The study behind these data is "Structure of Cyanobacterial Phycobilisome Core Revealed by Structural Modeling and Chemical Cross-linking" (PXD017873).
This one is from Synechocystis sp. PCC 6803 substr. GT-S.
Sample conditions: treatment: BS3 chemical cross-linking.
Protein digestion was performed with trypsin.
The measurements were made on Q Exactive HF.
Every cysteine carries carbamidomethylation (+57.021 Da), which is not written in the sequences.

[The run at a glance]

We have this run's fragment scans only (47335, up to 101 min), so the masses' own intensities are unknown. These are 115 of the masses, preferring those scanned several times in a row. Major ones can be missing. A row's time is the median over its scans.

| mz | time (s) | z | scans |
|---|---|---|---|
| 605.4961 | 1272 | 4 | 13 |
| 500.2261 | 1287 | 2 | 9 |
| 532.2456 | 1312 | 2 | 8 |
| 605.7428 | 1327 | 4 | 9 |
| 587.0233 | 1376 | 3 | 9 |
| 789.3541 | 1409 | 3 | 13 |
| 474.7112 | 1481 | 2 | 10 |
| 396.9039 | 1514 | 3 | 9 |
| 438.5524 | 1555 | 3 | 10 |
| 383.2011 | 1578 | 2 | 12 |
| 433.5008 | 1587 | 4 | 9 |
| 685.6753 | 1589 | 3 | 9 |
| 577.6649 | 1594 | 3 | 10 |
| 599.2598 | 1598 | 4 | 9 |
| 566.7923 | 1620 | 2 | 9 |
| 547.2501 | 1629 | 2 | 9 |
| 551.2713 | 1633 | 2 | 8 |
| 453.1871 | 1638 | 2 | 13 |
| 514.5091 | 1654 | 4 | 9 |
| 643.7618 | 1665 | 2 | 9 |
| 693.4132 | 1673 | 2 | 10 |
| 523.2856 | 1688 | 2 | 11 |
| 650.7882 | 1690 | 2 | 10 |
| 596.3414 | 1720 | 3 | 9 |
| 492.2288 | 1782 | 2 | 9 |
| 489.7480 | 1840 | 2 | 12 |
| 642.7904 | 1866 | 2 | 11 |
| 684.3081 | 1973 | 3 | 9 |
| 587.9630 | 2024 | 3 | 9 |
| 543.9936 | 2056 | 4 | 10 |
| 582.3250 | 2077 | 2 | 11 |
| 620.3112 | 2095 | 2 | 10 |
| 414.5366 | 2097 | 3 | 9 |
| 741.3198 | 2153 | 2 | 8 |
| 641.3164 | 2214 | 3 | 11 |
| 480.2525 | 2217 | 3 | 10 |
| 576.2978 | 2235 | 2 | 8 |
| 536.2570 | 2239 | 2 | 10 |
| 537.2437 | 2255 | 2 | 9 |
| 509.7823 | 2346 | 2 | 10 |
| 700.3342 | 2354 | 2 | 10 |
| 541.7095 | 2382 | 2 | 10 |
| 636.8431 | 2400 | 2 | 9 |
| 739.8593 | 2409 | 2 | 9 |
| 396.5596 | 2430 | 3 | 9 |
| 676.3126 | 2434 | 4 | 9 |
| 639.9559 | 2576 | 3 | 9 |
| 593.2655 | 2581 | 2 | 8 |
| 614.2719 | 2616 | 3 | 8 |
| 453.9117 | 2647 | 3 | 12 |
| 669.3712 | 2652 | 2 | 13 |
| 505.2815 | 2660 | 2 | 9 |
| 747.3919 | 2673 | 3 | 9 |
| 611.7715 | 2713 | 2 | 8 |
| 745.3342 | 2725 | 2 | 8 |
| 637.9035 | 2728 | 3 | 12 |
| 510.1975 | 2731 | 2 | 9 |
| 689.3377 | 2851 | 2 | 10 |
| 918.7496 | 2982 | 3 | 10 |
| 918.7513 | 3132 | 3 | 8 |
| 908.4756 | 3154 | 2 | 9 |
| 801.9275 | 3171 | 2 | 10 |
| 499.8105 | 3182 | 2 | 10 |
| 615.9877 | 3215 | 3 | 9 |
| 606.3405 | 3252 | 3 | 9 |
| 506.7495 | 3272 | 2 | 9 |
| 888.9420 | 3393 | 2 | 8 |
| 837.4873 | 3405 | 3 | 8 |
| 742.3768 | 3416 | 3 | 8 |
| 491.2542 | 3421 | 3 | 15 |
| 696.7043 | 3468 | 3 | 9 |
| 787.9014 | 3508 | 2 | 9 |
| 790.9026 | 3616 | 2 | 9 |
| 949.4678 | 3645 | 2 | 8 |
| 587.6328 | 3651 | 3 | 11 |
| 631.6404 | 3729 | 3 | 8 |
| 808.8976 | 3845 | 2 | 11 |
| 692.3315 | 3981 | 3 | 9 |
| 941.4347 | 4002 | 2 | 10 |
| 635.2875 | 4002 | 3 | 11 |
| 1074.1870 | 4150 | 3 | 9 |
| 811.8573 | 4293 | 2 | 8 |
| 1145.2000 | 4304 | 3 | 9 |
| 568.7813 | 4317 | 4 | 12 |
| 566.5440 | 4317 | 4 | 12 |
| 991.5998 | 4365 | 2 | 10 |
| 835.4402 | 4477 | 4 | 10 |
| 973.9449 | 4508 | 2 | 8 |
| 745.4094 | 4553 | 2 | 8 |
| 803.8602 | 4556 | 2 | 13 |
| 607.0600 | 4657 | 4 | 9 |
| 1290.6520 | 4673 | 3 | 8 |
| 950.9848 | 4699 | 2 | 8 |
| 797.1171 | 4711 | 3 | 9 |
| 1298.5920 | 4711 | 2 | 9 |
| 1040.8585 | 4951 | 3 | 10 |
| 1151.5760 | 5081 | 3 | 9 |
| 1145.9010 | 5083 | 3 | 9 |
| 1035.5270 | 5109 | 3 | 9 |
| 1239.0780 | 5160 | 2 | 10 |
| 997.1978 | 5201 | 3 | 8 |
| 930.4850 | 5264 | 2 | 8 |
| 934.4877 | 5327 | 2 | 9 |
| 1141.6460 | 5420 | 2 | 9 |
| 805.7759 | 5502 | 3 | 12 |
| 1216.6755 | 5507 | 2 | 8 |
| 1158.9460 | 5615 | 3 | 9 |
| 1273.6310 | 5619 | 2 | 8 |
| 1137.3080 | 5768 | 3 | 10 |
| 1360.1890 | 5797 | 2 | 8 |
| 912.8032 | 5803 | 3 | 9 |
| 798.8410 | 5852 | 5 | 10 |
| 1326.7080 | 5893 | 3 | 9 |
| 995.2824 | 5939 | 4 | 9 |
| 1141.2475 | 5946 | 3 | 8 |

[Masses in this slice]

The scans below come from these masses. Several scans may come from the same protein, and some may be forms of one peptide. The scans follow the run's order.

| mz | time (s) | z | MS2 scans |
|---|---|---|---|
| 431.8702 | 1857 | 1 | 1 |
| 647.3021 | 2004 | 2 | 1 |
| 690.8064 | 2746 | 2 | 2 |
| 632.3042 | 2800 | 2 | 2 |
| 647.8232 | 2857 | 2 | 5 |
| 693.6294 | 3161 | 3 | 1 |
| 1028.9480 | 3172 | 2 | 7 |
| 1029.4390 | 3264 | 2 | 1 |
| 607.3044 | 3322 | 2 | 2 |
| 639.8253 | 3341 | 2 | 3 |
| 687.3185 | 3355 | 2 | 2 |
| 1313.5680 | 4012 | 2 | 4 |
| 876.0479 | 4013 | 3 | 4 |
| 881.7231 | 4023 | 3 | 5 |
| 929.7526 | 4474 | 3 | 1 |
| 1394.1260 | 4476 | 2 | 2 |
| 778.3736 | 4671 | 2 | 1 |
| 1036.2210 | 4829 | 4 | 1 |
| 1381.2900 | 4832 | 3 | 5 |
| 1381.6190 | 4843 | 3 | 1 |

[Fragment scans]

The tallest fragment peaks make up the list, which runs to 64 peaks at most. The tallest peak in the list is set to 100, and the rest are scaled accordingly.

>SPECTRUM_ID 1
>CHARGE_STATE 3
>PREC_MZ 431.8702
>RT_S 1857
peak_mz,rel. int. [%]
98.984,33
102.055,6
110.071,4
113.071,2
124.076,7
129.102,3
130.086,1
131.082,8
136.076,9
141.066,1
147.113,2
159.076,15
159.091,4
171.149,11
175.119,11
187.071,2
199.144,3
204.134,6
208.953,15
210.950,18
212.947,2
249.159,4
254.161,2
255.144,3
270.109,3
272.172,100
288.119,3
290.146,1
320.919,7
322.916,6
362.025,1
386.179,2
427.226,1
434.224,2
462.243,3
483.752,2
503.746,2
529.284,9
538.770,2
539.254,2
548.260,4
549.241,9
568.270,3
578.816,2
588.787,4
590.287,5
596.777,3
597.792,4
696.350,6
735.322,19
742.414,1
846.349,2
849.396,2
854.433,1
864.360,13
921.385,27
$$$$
What each peak is:
175.119 → y1
272.172 → y2
503.746 → y7^2+
568.270 → y8^2+
596.777 → y9^2+
159.076 → b2
288.119 → b3
254.161 → y2-18
255.144 → y2-17
141.066 → b2-18
270.109 → b3-18
131.082 → a2
386.179 → int(NRD)
549.241 → int(YNRD)
102.055 → E immonium
136.076 → Y immonium
159.091 → W immonium
Suggested sequence: TGEWYNRDPR
Estimated confidence: confident, 99%

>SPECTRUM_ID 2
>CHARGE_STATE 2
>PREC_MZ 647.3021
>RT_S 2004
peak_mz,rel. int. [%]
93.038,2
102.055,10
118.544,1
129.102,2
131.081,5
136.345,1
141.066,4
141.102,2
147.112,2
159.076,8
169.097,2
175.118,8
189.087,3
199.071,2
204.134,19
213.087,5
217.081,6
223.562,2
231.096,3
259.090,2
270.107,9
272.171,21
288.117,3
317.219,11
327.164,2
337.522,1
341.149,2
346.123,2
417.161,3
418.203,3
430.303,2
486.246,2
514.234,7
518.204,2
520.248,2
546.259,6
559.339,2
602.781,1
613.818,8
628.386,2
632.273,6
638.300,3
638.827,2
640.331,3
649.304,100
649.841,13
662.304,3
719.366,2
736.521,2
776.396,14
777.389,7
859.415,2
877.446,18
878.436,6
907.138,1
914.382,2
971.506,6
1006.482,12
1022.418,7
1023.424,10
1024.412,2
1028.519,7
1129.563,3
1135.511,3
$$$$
The same neutral mass as scan 1, at another charge, but 2 min later. Shared peaks include scan 1's b2, b3, y1 and y2.
What each peak is:
175.118 → y1
272.171 → y2
1006.482 → y7
1135.511 → y8
159.076 → b2
288.117 → b3
1022.418 → b8
141.066 → b2-18
270.107 → b3-18
131.081 → a2
638.300 → p-18^2+
102.055 → E immonium
Suggested sequence: TGEWYNRDPR
Estimated confidence: probable, 90%

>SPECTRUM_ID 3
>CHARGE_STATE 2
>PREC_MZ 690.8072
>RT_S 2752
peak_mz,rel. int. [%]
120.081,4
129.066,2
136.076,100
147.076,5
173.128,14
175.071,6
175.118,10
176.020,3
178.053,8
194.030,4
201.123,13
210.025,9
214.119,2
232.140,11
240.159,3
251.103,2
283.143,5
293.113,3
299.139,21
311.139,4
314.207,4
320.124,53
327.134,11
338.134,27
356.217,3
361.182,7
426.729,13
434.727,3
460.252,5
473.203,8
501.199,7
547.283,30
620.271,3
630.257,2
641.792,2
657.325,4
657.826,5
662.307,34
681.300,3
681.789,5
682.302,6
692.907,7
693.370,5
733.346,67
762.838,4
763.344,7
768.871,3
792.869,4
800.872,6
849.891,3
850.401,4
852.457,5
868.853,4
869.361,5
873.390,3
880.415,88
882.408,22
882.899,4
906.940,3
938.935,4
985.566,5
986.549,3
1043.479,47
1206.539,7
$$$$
What each peak is:
175.118 → y1
232.140 → y2
361.182 → y3
460.252 → y4
547.283 → y5
662.307 → y6
733.346 → y7
880.415 → y8
1043.479 → y9
1206.539 → y10
175.071 → b2
338.134 → b3
501.199 → b4
320.124 → b3-18
630.257 → b5-18
147.076 → a2
473.203 → a4
251.103 → int(SY)
283.143 → int(YF-28)
299.139 → int(YY-28)
311.139 → int(YF)
327.134 → int(YY)
120.081 → F immonium
136.076 → Y immonium
Suggested sequence: SSYYFADSVEGR
Estimated confidence: confident, 99%

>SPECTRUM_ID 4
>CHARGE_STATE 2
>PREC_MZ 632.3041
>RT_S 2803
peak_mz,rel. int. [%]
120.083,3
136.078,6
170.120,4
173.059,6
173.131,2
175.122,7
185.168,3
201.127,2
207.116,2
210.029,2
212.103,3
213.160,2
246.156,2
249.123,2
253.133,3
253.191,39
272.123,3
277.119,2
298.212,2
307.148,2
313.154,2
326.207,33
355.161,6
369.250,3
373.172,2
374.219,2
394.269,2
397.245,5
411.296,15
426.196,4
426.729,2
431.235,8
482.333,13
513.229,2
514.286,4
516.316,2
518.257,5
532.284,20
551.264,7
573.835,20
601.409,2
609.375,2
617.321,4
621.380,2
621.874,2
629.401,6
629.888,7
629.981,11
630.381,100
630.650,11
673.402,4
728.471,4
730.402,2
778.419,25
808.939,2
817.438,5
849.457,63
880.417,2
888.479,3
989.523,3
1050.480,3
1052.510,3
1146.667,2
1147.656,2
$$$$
What each peak is: no assignments
Suggested sequence: no confident match

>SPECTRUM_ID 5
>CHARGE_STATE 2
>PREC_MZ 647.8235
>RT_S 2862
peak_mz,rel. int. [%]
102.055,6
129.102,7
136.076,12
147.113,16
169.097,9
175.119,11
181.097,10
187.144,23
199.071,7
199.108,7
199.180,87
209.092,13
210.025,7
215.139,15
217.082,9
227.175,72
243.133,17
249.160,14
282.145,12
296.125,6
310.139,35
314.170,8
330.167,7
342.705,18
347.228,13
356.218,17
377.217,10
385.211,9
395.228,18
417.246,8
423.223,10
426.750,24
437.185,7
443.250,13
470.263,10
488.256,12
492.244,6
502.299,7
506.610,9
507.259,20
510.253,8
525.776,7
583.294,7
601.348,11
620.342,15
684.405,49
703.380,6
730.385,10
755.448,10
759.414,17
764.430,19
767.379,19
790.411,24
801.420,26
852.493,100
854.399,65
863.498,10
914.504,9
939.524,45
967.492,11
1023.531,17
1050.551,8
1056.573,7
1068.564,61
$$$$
What each peak is:
147.113 → y1
347.228 → y3
507.259 → y4
620.342 → y5
767.379 → y6
967.492 → y8
129.102 → y1-18
703.380 → y6-64
790.411 → y7-64
209.092 → b2-18
310.139 → b3-18
423.223 → b4-18
510.253 → b5-18
102.055 → a1
199.108 → a2
Suggested sequence: EPTLSM(ox)ICSIK
Estimated confidence: confident, 99%
Probably co-isolated: LLESPAPGIIER (2+, m/z 647.87): y1 175.119, b2 227.175, b3 356.218, y3 417.246, b4 443.250, y6 684.405, y8 852.493, y9 939.524, y10 1068.564

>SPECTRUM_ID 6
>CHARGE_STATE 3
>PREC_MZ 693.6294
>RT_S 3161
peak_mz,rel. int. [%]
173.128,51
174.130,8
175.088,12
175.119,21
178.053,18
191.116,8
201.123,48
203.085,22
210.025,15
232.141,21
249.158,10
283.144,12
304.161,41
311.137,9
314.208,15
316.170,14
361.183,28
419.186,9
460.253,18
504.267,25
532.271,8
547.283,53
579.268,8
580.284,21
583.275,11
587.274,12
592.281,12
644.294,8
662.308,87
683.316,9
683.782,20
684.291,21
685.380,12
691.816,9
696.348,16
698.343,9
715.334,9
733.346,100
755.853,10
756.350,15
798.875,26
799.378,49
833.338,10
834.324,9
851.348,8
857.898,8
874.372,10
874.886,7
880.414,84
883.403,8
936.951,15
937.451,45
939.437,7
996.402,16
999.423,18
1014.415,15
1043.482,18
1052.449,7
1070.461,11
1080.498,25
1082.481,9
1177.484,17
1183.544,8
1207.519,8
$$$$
Relative to scan 3, this peptide measures about 698.27 Da heavier. Recurring here: scan 3's y2, y3, y4, y5, y6, y7, y8 and y9.
What each peak is:
175.119 → y1
232.141 → y2
361.183 → y3
460.253 → y4
547.283 → y5
662.308 → y6
733.346 → y7
880.414 → y8
1043.482 → y9
644.294 → y6-18
715.334 → y7-18
Suggested sequence: FGQTENSSYYFADSVEGR plus a sodium ion in place of a proton (+21.982 Da), site not determined
Estimated confidence: probable, 90%

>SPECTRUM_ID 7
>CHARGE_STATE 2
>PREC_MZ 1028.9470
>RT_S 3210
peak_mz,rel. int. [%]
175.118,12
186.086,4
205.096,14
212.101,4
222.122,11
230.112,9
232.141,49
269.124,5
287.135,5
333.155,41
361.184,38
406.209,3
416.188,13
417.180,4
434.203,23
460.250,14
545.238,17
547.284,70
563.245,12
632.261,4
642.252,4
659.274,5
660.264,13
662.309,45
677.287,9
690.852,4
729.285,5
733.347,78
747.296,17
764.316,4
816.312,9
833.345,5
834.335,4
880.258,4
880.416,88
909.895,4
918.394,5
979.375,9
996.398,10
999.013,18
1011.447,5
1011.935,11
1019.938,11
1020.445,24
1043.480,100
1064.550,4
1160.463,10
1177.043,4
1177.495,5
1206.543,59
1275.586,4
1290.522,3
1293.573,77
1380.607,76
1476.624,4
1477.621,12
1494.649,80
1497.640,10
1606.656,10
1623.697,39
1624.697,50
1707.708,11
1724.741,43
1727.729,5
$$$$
Compared with scan 6, the neutral mass is about 21.99 Da lighter. Recurring here: scan 6's y2, y3, y4, y5, y6, y7, y8 and y9.
What each peak is:
175.118 → y1
232.141 → y2
361.184 → y3
460.250 → y4
547.284 → y5
662.309 → y6
733.347 → y7
880.416 → y8
1043.480 → y9
1206.543 → y10
1293.573 → y11
1380.607 → y12
1494.649 → y13
1623.697 → y14
1724.741 → y15
205.096 → b2
333.155 → b3
434.203 → b4
563.245 → b5
677.287 → b6
764.316 → b7
1477.621 → y13-17
1606.656 → y14-17
1707.708 → y15-17
918.394 → y16-17^2+
416.188 → b4-18
417.180 → b4-17
545.238 → b5-18
659.274 → b6-18
660.264 → b6-17
747.296 → b7-17
833.345 → b8-18
996.398 → b9-18
1160.463 → b10-17
406.209 → a4
1019.938 → p-18^2+
186.086 → int(GQ)
212.101 → int(QT-18)
230.112 → int(QT)
269.124 → int(GQT-18)
287.135 → int(GQT)
1020.445 → p-18^2+ 13C
1624.697 → y14 13C
Suggested sequence: FGQTENSSYYFADSVEGR
Estimated confidence: confident, 99%

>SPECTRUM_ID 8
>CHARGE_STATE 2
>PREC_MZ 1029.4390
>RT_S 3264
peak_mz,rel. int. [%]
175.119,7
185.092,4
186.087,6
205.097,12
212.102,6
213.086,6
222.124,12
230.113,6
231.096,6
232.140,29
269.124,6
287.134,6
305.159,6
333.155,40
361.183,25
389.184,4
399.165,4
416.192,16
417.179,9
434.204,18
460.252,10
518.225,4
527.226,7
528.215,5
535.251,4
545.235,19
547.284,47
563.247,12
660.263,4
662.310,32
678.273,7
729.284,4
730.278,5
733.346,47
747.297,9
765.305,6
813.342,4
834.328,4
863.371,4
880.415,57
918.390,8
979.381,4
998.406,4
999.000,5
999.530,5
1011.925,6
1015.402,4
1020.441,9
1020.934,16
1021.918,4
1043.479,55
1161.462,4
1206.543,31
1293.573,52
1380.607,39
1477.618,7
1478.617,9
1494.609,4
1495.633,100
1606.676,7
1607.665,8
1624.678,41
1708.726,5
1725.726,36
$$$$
Compared with scan 7, the neutral mass is about 0.98 Da heavier. Shared peaks include that scan's y5, y6, y7, y8, y9, y10, y11 and y12. Moved by the same mass: that scan's b6 to 678.273, b7 to 765.305, y13 to 1495.633, y14 to 1624.678, y15 to 1725.726.
What each peak is:
175.119 → y1
232.140 → y2
361.183 → y3
460.252 → y4
547.284 → y5
662.310 → y6
733.346 → y7
880.415 → y8
1043.479 → y9
1206.543 → y10
1293.573 → y11
1380.607 → y12
1495.633 → y13
1624.678 → y14
1725.726 → y15
863.371 → y15^2+
205.097 → b2
333.155 → b3
434.204 → b4
563.247 → b5
678.273 → b6
765.305 → b7
1015.402 → b9
1477.618 → y13-18
1478.617 → y13-17
1606.676 → y14-18
918.390 → y16-18^2+
416.192 → b4-18
417.179 → b4-17
545.235 → b5-18
660.263 → b6-18
747.297 → b7-18
834.328 → b8-18
305.159 → a3
535.251 → a5
1020.441 → p-18^2+
1020.934 → p-17^2+
186.087 → int(GQ)
212.102 → int(QT-18)
213.086 → int(TE-18)
230.113 → int(QT)
231.096 → int(TE)
269.124 → int(GQT-18)
287.134 → int(GQT)
Suggested sequence: FGQTEN(deam)SSYYFADSVEGR
Estimated confidence: confident, 99%

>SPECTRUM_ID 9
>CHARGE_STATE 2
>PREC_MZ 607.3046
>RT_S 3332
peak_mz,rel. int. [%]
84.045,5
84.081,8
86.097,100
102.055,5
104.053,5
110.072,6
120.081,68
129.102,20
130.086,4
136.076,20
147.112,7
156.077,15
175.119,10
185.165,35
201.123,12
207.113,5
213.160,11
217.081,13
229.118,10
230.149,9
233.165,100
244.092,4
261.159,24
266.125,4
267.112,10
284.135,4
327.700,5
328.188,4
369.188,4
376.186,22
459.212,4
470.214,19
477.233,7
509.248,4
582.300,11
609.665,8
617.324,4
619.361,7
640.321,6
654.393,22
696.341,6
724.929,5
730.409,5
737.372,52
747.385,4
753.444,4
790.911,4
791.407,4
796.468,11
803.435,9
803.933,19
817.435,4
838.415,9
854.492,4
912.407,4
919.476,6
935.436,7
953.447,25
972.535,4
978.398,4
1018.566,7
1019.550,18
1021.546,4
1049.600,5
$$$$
What each peak is:
156.077 → y1
284.135 → y2
470.214 → y3
640.321 → y5
737.372 → y6
369.188 → y6^2+
838.415 → y7
953.447 → y8
261.159 → b2
376.186 → b3
477.233 → b4
266.125 → y2-18
935.436 → y8-18
233.165 → a2
201.123 → int(ID-28)
217.081 → int(DT)
229.118 → int(ID)
582.300 → int(PGIWQ)
84.045 → Q-17 immonium
86.097 → L/I immonium
110.072 → H immonium
120.081 → F immonium
Suggested sequence: FIDTPGIWQH
Estimated confidence: confident, 99%

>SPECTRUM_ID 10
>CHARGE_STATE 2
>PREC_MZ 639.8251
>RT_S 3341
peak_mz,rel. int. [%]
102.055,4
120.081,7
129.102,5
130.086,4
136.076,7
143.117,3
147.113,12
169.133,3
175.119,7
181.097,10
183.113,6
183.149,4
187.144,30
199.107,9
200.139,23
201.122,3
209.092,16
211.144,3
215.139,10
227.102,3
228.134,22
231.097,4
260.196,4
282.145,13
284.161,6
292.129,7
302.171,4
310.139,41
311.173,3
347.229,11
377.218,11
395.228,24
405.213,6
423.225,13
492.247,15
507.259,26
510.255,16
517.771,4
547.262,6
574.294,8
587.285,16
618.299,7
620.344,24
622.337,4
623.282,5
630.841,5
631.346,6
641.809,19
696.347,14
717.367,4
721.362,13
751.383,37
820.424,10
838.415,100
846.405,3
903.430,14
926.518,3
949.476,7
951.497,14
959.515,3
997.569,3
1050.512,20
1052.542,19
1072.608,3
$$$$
Relative to scan 5, this peptide measures about 16.00 Da lighter. The peaks in common include that scan's y1, y3, y4 and y5. Moved by the same mass: that scan's y6 to 751.383, y8 to 951.497.
What each peak is:
147.113 → y1
260.196 → y2
347.229 → y3
507.259 → y4
620.344 → y5
751.383 → y6
838.415 → y7
951.497 → y8
1052.542 → y9
227.102 → b2
129.102 → y1-18
130.086 → y1-17
517.771 → y9-18^2+
209.092 → b2-18
310.139 → b3-18
423.225 → b4-18
510.255 → b5-18
102.055 → a1
199.107 → a2
183.113 → int(LS-18)
187.144 → int(TL-28)
201.122 → int(LS)
215.139 → int(TL)
284.161 → int(TLS-18)
302.171 → int(TLS)
Suggested sequence: EPTLSMICSIK
Estimated confidence: confident, 99%

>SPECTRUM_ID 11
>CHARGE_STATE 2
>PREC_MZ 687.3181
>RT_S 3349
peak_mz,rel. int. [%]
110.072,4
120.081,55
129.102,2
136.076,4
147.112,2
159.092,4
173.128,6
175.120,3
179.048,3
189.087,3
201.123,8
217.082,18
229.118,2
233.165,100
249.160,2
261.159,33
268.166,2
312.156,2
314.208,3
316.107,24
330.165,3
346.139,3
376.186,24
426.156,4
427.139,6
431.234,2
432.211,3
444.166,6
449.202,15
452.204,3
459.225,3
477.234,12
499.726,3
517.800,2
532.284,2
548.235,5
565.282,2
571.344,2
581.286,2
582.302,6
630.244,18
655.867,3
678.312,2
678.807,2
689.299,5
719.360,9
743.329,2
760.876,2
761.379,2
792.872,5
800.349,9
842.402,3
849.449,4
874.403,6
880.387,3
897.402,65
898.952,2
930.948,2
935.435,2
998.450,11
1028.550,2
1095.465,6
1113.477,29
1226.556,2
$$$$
Compared with scan 9, the neutral mass is about 160.03 Da heavier. The peaks in common include scan 9's b2, b3 and b4. Moved by the same mass: that scan's y1 to 316.107 (y2 here), y2 to 444.166 (y3 here), y3 to 630.244 (y4 here), y5 to 800.349 (y6 here), y6 to 897.402 (y7 here).
What each peak is:
179.048 → y1
316.107 → y2
444.166 → y3
630.244 → y4
743.329 → y5
800.349 → y6
897.402 → y7
449.202 → y7^2+
998.450 → y8
499.726 → y8^2+
1113.477 → y9
1226.556 → y10
261.159 → b2
376.186 → b3
477.234 → b4
426.156 → y3-18
427.139 → y3-17
1095.465 → y9-18
548.235 → y9-18^2+
459.225 → b4-18
233.165 → a2
678.312 → p-18^2+
678.807 → p-17^2+
189.087 → int(DT-28)
201.123 → int(ID-28)
217.082 → int(DT)
229.118 → int(ID)
268.166 → int(PGI)
312.156 → int(IDT-18)
330.165 → int(IDT)
452.204 → int(WQH)
582.302 → int(PGIWQ)
719.360 → int(PGIWQH)
110.072 → H immonium
120.081 → F immonium
159.092 → W immonium
Suggested sequence: FIDTPGIWQHC
Estimated confidence: confident, 99%

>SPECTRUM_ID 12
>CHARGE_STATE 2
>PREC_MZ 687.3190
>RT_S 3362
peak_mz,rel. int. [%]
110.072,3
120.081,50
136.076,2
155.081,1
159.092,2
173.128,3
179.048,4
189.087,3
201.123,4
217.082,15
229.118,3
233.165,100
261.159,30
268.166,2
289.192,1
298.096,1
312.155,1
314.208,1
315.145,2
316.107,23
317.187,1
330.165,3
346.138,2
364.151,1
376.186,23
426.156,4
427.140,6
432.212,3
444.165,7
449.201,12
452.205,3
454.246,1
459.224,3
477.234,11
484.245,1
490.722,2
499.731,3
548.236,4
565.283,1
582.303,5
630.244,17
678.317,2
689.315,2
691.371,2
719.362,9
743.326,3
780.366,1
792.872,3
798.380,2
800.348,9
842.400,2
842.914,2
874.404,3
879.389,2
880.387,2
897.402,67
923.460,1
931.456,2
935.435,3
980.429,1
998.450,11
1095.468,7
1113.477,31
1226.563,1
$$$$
Same precursor as scan 11 and at about the same time. The peaks in common include scan 11's y5, y6, y7, y7^2+, y8, y8^2+, y9 and y10.
What each peak is:
179.048 → y1
316.107 → y2
444.165 → y3
630.244 → y4
743.326 → y5
800.348 → y6
897.402 → y7
449.201 → y7^2+
998.450 → y8
499.731 → y8^2+
1113.477 → y9
1226.563 → y10
261.159 → b2
376.186 → b3
477.234 → b4
298.096 → y2-18
426.156 → y3-18
427.140 → y3-17
490.722 → y8-18^2+
1095.468 → y9-18
548.236 → y9-18^2+
459.224 → b4-18
233.165 → a2
678.317 → p-18^2+
155.081 → int(PG)
189.087 → int(DT-28)
201.123 → int(ID-28)
217.082 → int(DT)
229.118 → int(ID)
268.166 → int(PGI)
312.155 → int(IDT-18)
315.145 → int(WQ)
330.165 → int(IDT)
452.205 → int(WQH)
454.246 → int(PGIW)
582.303 → int(PGIWQ)
719.362 → int(PGIWQH)
110.072 → H immonium
120.081 → F immonium
159.092 → W immonium
Suggested sequence: FIDTPGIWQHC
Estimated confidence: confident, 99%

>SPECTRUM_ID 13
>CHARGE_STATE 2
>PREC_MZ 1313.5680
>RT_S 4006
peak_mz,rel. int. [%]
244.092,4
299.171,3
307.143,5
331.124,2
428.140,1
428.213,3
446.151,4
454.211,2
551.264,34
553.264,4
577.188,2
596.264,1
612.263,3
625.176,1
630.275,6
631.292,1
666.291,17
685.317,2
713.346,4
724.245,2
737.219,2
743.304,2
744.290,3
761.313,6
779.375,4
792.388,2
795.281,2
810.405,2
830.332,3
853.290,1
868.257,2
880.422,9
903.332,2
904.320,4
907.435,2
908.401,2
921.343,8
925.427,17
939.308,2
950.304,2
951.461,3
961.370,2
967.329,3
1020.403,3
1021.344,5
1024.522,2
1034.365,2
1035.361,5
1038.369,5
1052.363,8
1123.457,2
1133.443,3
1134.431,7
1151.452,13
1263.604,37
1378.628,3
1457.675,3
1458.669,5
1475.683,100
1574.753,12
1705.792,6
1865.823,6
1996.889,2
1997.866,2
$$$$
What each peak is:
307.143 → y2
454.211 → y3
551.264 → y4
666.291 → y5
779.375 → y6
880.422 → y7
951.461 → y8
1263.604 → y11
1378.628 → y12
1475.683 → y13
1574.753 → y14
1705.792 → y15
1865.823 → y16
299.171 → b3
428.213 → b4
630.275 → b6
761.313 → b7
921.343 → b8
1151.452 → b10
1457.675 → y13-18
612.263 → b6-18
743.304 → b7-18
744.290 → b7-17
903.332 → b8-18
904.320 → b8-17
1034.365 → b9-18
1035.361 → b9-17
1133.443 → b10-18
1134.431 → b10-17
1123.457 → a10
244.092 → int(NE)
331.124 → int(NES)
446.151 → int(NESD)
596.264 → int(PDPNTA)
1458.669 → y13-18 13C
Suggested sequence: AINESDMCMVPDPNTATIDPFCK
Estimated confidence: confident, 99%

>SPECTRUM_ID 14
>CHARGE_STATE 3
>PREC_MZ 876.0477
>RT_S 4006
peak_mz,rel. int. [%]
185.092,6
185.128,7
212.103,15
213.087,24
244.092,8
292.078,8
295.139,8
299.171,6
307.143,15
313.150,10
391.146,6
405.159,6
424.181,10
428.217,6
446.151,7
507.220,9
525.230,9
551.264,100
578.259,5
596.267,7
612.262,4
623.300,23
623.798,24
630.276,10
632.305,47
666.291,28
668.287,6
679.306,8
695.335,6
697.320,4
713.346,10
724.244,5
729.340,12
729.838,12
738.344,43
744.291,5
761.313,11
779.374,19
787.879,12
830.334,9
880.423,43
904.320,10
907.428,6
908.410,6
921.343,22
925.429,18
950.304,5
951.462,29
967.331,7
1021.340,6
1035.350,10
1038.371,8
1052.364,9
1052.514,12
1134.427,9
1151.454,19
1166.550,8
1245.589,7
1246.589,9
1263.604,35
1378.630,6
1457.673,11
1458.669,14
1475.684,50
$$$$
Same neutral mass as scan 13, at another charge and at about the same time. Recurring here: that scan's y4, y5, y6, y7, y8, y11, y12 and y13.
What each peak is:
307.143 → y2
551.264 → y4
666.291 → y5
779.374 → y6
880.423 → y7
951.462 → y8
1052.514 → y9
1166.550 → y10
1263.604 → y11
632.305 → y11^2+
1378.630 → y12
1475.684 → y13
738.344 → y13^2+
787.879 → y14^2+
185.128 → b2
299.171 → b3
428.217 → b4
630.276 → b6
761.313 → b7
921.343 → b8
1151.454 → b10
1245.589 → y11-18
623.300 → y11-18^2+
623.798 → y11-17^2+
1457.673 → y13-18
1458.669 → y13-17
729.340 → y13-18^2+
729.838 → y13-17^2+
612.262 → b6-18
744.291 → b7-17
904.320 → b8-17
1035.350 → b9-17
1134.427 → b10-17
185.092 → int(PD-28)
212.103 → int(PN)
213.087 → int(PD)
244.092 → int(NE)
292.078 → int(MC)
295.139 → int(PNT-18)
313.150 → int(PNT)
391.146 → int(CMV)
405.159 → int(PFC)
424.181 → int(PDPN)
446.151 → int(NESD)
525.230 → int(PDPNT)
596.267 → int(PDPNTA)
1246.589 → y11-18 13C
Suggested sequence: AINESDMCMVPDPNTATIDPFCK
Estimated confidence: confident, 99%

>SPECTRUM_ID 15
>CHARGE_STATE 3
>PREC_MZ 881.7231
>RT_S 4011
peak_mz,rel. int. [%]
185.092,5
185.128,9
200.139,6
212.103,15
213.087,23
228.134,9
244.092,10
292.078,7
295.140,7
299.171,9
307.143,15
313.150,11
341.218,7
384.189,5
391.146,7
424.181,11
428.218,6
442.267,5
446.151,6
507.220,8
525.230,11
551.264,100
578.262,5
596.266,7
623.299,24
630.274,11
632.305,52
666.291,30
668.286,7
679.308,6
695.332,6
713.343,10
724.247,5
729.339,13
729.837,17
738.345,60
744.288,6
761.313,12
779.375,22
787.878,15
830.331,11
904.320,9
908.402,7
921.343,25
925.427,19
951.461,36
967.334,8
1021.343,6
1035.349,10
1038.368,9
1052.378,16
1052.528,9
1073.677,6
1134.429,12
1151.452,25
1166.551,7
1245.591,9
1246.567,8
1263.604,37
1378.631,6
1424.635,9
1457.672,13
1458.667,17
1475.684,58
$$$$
What each peak is:
307.143 → y2
551.264 → y4
666.291 → y5
779.375 → y6
951.461 → y8
1166.551 → y10
1263.604 → y11
632.305 → y11^2+
1378.631 → y12
1475.684 → y13
738.345 → y13^2+
787.878 → y14^2+
185.128 → b2
299.171 → b3
428.218 → b4
630.274 → b6
761.313 → b7
921.343 → b8
1245.591 → y11-18
1246.567 → y11-17
623.299 → y11-18^2+
1457.672 → y13-18
1458.667 → y13-17
729.339 → y13-18^2+
729.837 → y13-17^2+
744.288 → b7-17
904.320 → b8-17
185.092 → int(PD-28)
200.139 → int(IN-28)
212.103 → int(PN)
213.087 → int(PD)
228.134 → int(IN)
244.092 → int(NE)
292.078 → int(MC)
295.140 → int(PNT-18)
313.150 → int(PNT)
384.189 → int(PNTA)
424.181 → int(PDPN)
446.151 → int(NESD)
525.230 → int(PDPNT)
596.266 → int(PDPNTA)
Suggested sequence: AINESDMCM(ox)VPDPNTATIDPFCK isolated at M+1
Estimated confidence: probable, 90%

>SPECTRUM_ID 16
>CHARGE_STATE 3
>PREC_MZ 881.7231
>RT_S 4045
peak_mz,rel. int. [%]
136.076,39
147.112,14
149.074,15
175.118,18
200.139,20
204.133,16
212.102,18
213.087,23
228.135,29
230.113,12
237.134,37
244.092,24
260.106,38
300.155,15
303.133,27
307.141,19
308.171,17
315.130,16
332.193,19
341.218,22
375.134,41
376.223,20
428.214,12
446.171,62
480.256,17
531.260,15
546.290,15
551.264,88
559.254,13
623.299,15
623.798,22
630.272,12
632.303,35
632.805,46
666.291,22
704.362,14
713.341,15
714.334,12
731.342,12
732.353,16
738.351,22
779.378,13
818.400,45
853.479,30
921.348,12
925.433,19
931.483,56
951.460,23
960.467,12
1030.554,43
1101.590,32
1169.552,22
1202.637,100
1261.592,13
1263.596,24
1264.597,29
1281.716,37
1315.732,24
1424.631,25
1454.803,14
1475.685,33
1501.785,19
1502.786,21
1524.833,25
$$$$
What each peak is:
147.112 → y1
307.141 → y2
551.264 → y4
666.291 → y5
779.378 → y6
951.460 → y8
1263.596 → y11
632.303 → y11^2+
1475.685 → y13
738.351 → y13^2+
428.214 → b4
630.272 → b6
921.348 → b8
623.299 → y11-18^2+
623.798 → y11-17^2+
632.805 → y11^2+ 13C
1264.597 → y11 13C
Suggested sequence: AINESDMCM(ox)VPDPNTATIDPFCK isolated at M+1
Estimated confidence: likely, 80%
Could also be: AINESDM(ox)CMVPDPNTATIDPFCK isolated at M+1 (unlikely, 10%)
The site of the modification is ambiguous.

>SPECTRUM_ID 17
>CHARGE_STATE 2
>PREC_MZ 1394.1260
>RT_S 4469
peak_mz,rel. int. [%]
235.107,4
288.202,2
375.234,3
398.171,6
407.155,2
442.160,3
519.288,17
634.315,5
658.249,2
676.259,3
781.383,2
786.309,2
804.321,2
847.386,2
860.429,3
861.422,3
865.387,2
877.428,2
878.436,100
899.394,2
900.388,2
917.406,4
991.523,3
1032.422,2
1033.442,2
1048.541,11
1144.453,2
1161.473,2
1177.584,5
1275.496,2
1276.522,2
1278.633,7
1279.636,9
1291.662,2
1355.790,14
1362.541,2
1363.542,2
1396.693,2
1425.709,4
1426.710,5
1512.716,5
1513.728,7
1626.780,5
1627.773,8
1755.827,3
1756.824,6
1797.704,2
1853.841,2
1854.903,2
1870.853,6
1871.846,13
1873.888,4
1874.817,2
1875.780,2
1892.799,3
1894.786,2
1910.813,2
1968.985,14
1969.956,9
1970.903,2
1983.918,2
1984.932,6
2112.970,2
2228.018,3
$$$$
What each peak is:
288.202 → y2
375.234 → y3
519.288 → y5
634.315 → y6
781.383 → y7
878.436 → y8
991.523 → y9
1048.541 → y10
1177.584 → y11
1278.633 → y12
1425.709 → y13
1512.716 → y14
1626.780 → y15
1755.827 → y16
1870.853 → y17
1983.918 → y18
235.107 → b2
398.171 → b3
676.259 → b5
804.321 → b6
917.406 → b7
1032.422 → b8
1161.473 → b9
1275.496 → b10
1362.541 → b11
860.429 → y8-18
861.422 → y8-17
1853.841 → y17-17
658.249 → b5-18
786.309 → b6-18
899.394 → b7-18
900.388 → b7-17
1144.453 → b9-17
1892.799 → b16-17
407.155 → int(YDQ)
442.160 → int(YYD)
1279.636 → y12 13C
1363.542 → b11 13C
1426.710 → y13 13C
1513.728 → y14 13C
1627.773 → y15 13C
1756.824 → y16 13C
Suggested sequence: SFYYDQLDENSFTEGIPFDGSSIR
Estimated confidence: confident, 99%

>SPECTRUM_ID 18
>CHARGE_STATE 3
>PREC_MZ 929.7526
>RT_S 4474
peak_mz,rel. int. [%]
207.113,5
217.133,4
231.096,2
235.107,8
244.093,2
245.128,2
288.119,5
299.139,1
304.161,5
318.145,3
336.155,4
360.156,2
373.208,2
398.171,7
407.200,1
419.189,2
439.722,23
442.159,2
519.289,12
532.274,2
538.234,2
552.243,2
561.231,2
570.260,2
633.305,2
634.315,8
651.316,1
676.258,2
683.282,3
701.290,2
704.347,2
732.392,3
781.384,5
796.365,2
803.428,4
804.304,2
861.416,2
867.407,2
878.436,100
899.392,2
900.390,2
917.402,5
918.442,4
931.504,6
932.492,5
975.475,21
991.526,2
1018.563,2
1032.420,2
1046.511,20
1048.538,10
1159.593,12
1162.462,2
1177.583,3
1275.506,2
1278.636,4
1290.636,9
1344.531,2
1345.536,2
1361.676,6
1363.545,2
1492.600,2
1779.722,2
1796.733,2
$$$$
The same neutral mass as scan 17, at another charge and at about the same time. Recurring here: that scan's y5, y6, y7, y8, y9, y10, y11 and y12.
What each peak is:
519.289 → y5
634.315 → y6
781.384 → y7
878.436 → y8
439.722 → y8^2+
991.526 → y9
1048.538 → y10
1177.583 → y11
1278.636 → y12
235.107 → b2
398.171 → b3
561.231 → b4
676.258 → b5
917.402 → b7
1032.420 → b8
1275.506 → b10
1796.733 → b15
861.416 → y8-17
704.347 → y13-18^2+
899.392 → b7-18
1344.531 → b11-18
1492.600 → b12-17
207.113 → a2
217.133 → int(PF-28)
231.096 → int(TE)
244.093 → int(DQ)
245.128 → int(PF)
288.119 → int(TEG)
318.145 → int(SFT-18)
336.155 → int(SFT)
360.156 → int(PFD)
442.159 → int(YYD)
900.390 → b7-18 13C
1345.536 → b11-18 13C
Suggested sequence: SFYYDQLDENSFTEGIPFDGSSIR
Estimated confidence: confident, 99%

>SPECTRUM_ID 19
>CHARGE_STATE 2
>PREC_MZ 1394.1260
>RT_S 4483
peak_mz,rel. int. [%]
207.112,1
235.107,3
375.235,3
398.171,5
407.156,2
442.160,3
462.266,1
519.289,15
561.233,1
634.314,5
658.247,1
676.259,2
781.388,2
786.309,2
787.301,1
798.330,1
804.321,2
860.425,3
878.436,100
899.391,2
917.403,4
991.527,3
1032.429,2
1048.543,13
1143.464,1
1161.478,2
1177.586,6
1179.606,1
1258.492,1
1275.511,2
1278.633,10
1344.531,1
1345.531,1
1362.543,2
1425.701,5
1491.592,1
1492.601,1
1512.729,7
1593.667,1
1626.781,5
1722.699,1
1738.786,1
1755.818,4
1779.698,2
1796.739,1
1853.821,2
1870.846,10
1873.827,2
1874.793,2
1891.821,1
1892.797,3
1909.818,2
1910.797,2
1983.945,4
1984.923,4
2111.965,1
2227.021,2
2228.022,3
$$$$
The same precursor as scan 17 and at about the same time. Shared peaks include scan 17's y11, y12, y13, y14, y15, y16, y17 and y18.
What each peak is:
375.235 → y3
462.266 → y4
519.289 → y5
634.314 → y6
781.388 → y7
878.436 → y8
991.527 → y9
1048.543 → y10
1177.586 → y11
1278.633 → y12
1425.701 → y13
1512.729 → y14
1626.781 → y15
1755.818 → y16
1870.846 → y17
1983.945 → y18
2111.965 → y19
2227.021 → y20
235.107 → b2
398.171 → b3
561.233 → b4
676.259 → b5
804.321 → b6
917.403 → b7
1032.429 → b8
1161.478 → b9
1275.511 → b10
1362.543 → b11
1796.739 → b15
1909.818 → b16
860.425 → y8-18
1738.786 → y16-17
1853.821 → y17-17
658.247 → b5-18
786.309 → b6-18
787.301 → b6-17
899.391 → b7-18
1143.464 → b9-18
1258.492 → b10-17
1344.531 → b11-18
1345.531 → b11-17
1491.592 → b12-18
1492.601 → b12-17
1722.699 → b14-17
1779.698 → b15-17
1891.821 → b16-18
1892.797 → b16-17
207.112 → a2
407.156 → int(YDQ)
442.160 → int(YYD)
2228.022 → y20 13C
Suggested sequence: SFYYDQLDENSFTEGIPFDGSSIR
Estimated confidence: confident, 99%

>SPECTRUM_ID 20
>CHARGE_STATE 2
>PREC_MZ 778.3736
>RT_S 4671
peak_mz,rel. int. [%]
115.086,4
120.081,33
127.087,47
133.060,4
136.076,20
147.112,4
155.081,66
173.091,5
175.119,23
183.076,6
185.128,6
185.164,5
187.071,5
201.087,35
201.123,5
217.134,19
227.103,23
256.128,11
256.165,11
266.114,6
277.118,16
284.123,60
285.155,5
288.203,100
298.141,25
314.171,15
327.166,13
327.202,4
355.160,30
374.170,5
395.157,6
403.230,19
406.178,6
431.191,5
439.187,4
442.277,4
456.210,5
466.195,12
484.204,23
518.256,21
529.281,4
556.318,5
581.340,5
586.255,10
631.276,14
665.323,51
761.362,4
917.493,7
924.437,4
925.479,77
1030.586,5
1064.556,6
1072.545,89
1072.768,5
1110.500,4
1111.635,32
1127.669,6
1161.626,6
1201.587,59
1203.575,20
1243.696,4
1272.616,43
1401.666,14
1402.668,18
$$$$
What each peak is:
175.119 → y1
288.203 → y2
403.230 → y3
518.256 → y4
665.323 → y5
925.479 → y7
1072.545 → y8
1201.587 → y9
1272.616 → y10
1401.666 → y11
155.081 → b2
284.123 → b3
355.160 → b4
484.204 → b5
631.276 → b6
266.114 → b3-18
466.195 → b5-18
127.087 → a2
256.128 → a3
327.166 → a4
456.210 → a5
173.091 → int(EA-28)
183.076 → int(EA-18)
201.087 → int(EA)
227.103 → int(PE)
277.118 → int(EF)
298.141 → int(PEA)
120.081 → F immonium
1402.668 → y11 13C
Suggested sequence: GPEAEFFLFDDIR
Estimated confidence: confident, 99%

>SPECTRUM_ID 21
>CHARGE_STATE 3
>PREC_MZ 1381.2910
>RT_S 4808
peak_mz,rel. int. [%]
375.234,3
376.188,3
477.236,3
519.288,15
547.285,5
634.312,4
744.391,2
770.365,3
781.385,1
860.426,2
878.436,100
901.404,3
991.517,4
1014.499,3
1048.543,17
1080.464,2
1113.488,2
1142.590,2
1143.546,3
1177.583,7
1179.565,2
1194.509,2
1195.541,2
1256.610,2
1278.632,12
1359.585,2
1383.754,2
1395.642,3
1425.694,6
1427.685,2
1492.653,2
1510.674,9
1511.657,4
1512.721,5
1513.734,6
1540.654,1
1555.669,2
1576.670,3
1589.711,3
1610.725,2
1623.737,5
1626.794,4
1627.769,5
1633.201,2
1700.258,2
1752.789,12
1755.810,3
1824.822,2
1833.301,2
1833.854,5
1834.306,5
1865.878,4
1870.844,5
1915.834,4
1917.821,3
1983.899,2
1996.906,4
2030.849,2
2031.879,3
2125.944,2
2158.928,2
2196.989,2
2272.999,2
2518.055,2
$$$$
Compared with scan 17, this peptide measures about 1354.61 Da heavier. Shared peaks include that scan's y11, y12, y13, y14, y15, y16, y17 and y18. Moved by the same mass: that scan's b2 to 1589.711 (b13 here), b3 to 1752.789 (b14 here), b5 to 2030.849 (b16 here), b6 to 2158.928 (b17 here).
What each peak is:
375.234 → y3
519.288 → y5
634.312 → y6
781.385 → y7
878.436 → y8
991.517 → y9
1048.543 → y10
1177.583 → y11
1278.632 → y12
1425.694 → y13
1512.721 → y14
1626.794 → y15
1755.810 → y16
1870.844 → y17
1983.899 → y18
1195.541 → y21^2+
1833.301 → y31^2+
376.188 → b3
477.236 → b4
744.391 → b7
1589.711 → b13
1752.789 → b14
1915.834 → b15
2030.849 → b16
2158.928 → b17
860.426 → y8-18
1824.822 → y31-17^2+
1513.734 → y14 13C
Suggested sequence: FIDTPGIWQHCSFYYDQLDENSFTEGIPFDGSSIR
Estimated confidence: confident, 99%

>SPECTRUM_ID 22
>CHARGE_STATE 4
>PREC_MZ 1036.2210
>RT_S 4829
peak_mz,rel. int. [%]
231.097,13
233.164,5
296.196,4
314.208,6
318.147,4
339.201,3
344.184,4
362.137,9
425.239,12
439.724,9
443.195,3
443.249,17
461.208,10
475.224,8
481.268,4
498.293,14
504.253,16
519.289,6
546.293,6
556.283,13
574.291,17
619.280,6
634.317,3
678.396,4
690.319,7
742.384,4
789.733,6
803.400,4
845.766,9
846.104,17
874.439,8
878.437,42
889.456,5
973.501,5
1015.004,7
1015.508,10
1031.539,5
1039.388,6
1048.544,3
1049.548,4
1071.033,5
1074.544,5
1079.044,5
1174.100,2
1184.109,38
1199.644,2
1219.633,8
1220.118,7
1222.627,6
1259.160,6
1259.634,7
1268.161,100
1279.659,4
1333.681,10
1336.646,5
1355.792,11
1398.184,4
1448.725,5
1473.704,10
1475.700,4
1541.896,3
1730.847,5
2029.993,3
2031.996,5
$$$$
Same neutral mass as scan 21, at another charge and at about the same time. Recurring here: that scan's y5, y6, y8 and y10.
What each peak is:
519.289 → y5
634.317 → y6
878.437 → y8
439.724 → y8^2+
1048.544 → y10
574.291 → b5
556.283 → b5-18
233.164 → a2
546.293 → a5
1049.548 → y10 13C
Suggested sequence: FIDTPGIWQHCSFYYDQLDENSFTEGIPFDGSSIR
Estimated confidence: possible, 60%
Could also be: anything else (possible, 40%)

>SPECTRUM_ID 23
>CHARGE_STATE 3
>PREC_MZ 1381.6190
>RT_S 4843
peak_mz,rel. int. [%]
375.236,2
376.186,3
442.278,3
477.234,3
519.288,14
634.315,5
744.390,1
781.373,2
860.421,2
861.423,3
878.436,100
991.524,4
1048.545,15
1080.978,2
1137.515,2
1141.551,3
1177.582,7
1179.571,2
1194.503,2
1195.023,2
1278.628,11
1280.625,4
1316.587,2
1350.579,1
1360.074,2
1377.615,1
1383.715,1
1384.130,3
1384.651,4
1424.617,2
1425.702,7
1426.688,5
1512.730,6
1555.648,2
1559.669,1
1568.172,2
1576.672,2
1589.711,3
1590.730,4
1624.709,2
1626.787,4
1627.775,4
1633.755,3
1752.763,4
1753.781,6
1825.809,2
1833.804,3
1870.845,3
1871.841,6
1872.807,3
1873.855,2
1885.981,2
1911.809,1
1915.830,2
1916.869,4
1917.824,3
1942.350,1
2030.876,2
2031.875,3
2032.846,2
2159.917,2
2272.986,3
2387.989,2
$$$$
Compared with scan 21, the neutral mass is about 0.98 Da heavier. The peaks in common include scan 21's y9, y10, y11, y12, y13, y14, y15 and y17. Shifted by that mass, divided by the ion's charge: scan 21's b17 to 2159.917, y31^2+ to 1833.804.
What each peak is:
375.236 → y3
519.288 → y5
634.315 → y6
781.373 → y7
878.436 → y8
991.524 → y9
1048.545 → y10
1177.582 → y11
1278.628 → y12
1425.702 → y13
1512.730 → y14
1626.787 → y15
1870.845 → y17
1833.804 → y31^2+
376.186 → b3
477.234 → b4
744.390 → b7
1589.711 → b13
1752.763 → b14
1915.830 → b15
2030.876 → b16
2159.917 → b17
2272.986 → b18
2387.989 → b19
1194.503 → b19^2+
1576.672 → b26^2+
860.421 → y8-18
861.423 → y8-17
1350.579 → b22-18^2+
1568.172 → b26-17^2+
1624.709 → b27-17^2+
1753.781 → b14 13C
1871.841 → y17 13C
2031.875 → b16 13C
Suggested sequence: FIDTPGIWQHCSFYYDQ(deam)LDENSFTEGIPFDGSSIR
Estimated confidence: probable, 90%
Could also be: FIDTPGIWQHCSFYYDQLDEN(deam)SFTEGIPFDGSSIR (unlikely, 5%)
The site of the modification is ambiguous.

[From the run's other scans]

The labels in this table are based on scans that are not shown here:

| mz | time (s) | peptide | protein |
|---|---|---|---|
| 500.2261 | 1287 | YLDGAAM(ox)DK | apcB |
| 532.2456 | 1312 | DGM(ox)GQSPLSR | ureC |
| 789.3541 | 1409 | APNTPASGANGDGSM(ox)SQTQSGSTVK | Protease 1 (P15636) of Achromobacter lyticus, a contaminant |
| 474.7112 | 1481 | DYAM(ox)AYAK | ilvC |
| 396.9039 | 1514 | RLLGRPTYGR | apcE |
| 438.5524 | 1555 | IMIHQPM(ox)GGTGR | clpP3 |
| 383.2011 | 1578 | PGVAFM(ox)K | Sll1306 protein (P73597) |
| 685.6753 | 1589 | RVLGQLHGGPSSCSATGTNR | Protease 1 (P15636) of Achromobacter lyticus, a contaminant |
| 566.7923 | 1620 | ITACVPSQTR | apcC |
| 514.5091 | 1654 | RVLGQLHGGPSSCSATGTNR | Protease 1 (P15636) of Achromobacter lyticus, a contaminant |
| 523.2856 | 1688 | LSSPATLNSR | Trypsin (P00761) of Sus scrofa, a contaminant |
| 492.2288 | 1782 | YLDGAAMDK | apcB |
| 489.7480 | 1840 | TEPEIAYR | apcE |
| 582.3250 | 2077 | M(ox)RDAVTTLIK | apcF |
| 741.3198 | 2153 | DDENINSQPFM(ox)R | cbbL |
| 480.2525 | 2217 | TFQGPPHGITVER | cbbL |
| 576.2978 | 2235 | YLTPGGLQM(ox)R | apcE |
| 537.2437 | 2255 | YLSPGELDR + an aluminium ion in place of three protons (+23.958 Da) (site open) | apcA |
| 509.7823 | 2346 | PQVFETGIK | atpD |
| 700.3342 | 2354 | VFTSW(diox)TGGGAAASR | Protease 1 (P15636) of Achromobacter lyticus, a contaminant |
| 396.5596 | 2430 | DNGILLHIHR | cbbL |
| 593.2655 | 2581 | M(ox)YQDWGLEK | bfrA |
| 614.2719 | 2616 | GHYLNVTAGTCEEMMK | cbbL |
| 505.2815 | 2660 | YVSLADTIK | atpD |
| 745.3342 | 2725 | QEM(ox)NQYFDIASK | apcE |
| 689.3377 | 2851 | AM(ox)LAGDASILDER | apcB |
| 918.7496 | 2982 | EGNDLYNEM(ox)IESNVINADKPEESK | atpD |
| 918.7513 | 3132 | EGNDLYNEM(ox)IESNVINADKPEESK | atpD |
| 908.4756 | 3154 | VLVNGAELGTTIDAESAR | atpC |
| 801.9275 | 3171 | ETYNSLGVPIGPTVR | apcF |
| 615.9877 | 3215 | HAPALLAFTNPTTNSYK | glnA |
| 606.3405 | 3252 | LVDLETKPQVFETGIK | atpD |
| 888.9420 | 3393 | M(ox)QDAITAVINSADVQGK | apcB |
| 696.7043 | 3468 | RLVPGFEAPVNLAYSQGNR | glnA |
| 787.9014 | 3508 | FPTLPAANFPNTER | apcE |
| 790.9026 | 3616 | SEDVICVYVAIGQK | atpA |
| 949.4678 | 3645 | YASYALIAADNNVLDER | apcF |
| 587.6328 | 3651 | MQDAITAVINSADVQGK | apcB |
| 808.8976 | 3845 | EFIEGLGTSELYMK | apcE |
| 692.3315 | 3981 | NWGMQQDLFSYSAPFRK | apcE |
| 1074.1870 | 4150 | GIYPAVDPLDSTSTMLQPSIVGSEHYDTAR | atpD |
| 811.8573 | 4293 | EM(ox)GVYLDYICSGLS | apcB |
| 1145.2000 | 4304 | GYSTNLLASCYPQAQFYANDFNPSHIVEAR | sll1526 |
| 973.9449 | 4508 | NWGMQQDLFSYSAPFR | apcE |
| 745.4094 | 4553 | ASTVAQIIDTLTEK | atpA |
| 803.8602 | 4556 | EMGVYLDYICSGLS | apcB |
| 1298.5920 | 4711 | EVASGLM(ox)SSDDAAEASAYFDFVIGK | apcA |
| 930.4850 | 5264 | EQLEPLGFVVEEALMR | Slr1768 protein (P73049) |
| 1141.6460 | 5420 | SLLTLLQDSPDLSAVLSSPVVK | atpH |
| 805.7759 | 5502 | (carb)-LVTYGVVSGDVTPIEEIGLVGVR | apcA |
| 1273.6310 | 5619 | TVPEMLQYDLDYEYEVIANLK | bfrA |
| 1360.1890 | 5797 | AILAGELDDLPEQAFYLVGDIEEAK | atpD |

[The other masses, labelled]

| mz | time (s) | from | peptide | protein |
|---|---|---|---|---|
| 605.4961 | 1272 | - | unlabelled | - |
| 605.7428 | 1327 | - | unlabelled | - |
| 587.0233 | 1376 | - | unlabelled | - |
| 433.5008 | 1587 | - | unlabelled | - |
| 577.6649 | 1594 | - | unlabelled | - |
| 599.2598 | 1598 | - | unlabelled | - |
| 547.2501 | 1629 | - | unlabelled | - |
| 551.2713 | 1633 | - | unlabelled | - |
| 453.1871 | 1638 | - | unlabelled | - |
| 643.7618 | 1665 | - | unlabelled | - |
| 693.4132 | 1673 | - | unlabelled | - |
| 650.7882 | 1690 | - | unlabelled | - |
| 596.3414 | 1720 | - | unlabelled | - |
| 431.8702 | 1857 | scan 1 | TGEWYNRDPR | glnA |
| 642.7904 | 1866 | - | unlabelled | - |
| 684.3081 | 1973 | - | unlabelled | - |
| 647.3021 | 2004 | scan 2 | TGEWYNRDPR | glnA |
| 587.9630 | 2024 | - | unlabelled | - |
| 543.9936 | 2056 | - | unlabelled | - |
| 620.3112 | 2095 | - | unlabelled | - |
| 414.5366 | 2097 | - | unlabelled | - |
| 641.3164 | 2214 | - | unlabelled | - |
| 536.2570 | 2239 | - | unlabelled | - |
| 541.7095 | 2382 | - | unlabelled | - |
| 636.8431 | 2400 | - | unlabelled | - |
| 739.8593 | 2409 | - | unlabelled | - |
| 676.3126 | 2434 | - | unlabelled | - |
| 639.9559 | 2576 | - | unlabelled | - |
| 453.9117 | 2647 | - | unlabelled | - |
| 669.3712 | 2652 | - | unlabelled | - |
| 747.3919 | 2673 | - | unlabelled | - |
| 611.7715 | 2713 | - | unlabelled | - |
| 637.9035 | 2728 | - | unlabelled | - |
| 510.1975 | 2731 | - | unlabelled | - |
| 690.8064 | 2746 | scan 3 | SSYYFADSVEGR | glnA |
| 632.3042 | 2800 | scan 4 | unlabelled | - |
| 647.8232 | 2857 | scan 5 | EPTLSM(ox)ICSIK | glnA |
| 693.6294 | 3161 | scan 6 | FGQTENSSYYFADSVEGR with a sodium ion in place of a proton (+21.982 Da); the site is not settled | glnA |
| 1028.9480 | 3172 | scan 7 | FGQTENSSYYFADSVEGR | glnA |
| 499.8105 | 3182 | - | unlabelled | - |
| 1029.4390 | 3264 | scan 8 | FGQTEN(deam)SSYYFADSVEGR | glnA |
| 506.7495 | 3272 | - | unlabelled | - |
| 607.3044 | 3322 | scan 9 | FIDTPGIWQH | glnA |
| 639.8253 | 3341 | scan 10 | EPTLSMICSIK | glnA |
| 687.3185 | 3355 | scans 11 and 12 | FIDTPGIWQHC | glnA |
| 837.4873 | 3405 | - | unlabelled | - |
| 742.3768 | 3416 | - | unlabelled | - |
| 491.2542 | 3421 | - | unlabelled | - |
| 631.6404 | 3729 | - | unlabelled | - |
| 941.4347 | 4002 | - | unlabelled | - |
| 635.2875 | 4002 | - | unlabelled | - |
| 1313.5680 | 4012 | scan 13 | AINESDMCMVPDPNTATIDPFCK | glnA |
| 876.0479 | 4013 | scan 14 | AINESDMCMVPDPNTATIDPFCK | glnA |
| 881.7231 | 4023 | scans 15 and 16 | AINESDMCM(ox)VPDPNTATIDPFCK isolated at M+1 | glnA |
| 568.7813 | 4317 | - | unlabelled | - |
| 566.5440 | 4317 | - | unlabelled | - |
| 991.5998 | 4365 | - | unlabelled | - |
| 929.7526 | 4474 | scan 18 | SFYYDQLDENSFTEGIPFDGSSIR | glnA |
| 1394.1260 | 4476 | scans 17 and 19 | SFYYDQLDENSFTEGIPFDGSSIR | glnA |
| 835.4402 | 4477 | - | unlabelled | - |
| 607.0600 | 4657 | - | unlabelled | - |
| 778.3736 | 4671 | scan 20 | GPEAEFFLFDDIR | glnA |
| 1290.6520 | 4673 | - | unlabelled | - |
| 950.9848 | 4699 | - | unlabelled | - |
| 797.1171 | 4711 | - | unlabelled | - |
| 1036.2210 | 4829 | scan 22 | FIDTPGIWQHCSFYYDQLDENSFTEGIPFDGSSIR (uncertain) | glnA, if the peptide is right |
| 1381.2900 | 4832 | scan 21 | FIDTPGIWQHCSFYYDQLDENSFTEGIPFDGSSIR | glnA |
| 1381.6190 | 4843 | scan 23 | FIDTPGIWQHCSFYYDQ(deam)LDENSFTEGIPFDGSSIR (site uncertain) | glnA |
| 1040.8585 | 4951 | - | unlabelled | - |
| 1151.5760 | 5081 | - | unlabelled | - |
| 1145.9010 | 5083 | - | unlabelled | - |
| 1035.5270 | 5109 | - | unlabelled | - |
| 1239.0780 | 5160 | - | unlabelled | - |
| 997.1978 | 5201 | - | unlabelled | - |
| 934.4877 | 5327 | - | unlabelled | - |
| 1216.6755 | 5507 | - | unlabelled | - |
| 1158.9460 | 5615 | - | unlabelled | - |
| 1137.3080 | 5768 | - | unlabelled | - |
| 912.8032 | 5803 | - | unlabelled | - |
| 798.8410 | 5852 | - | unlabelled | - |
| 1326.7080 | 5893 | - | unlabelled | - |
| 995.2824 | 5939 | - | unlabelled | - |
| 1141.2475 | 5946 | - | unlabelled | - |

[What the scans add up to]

- Scans 1, 2, 3, 5, 6, 7, 8, 9, 10, 11, 12, 13, 14, 15, 16, 17, 18, 19, 20, 21 and 23: 10 peptides of Glutamine synthetase (glnA, P77961). These scans cover residues 24-58, 62-95, 99-108 and 130-160 of its 473 residues. Scan 22 may belong here too.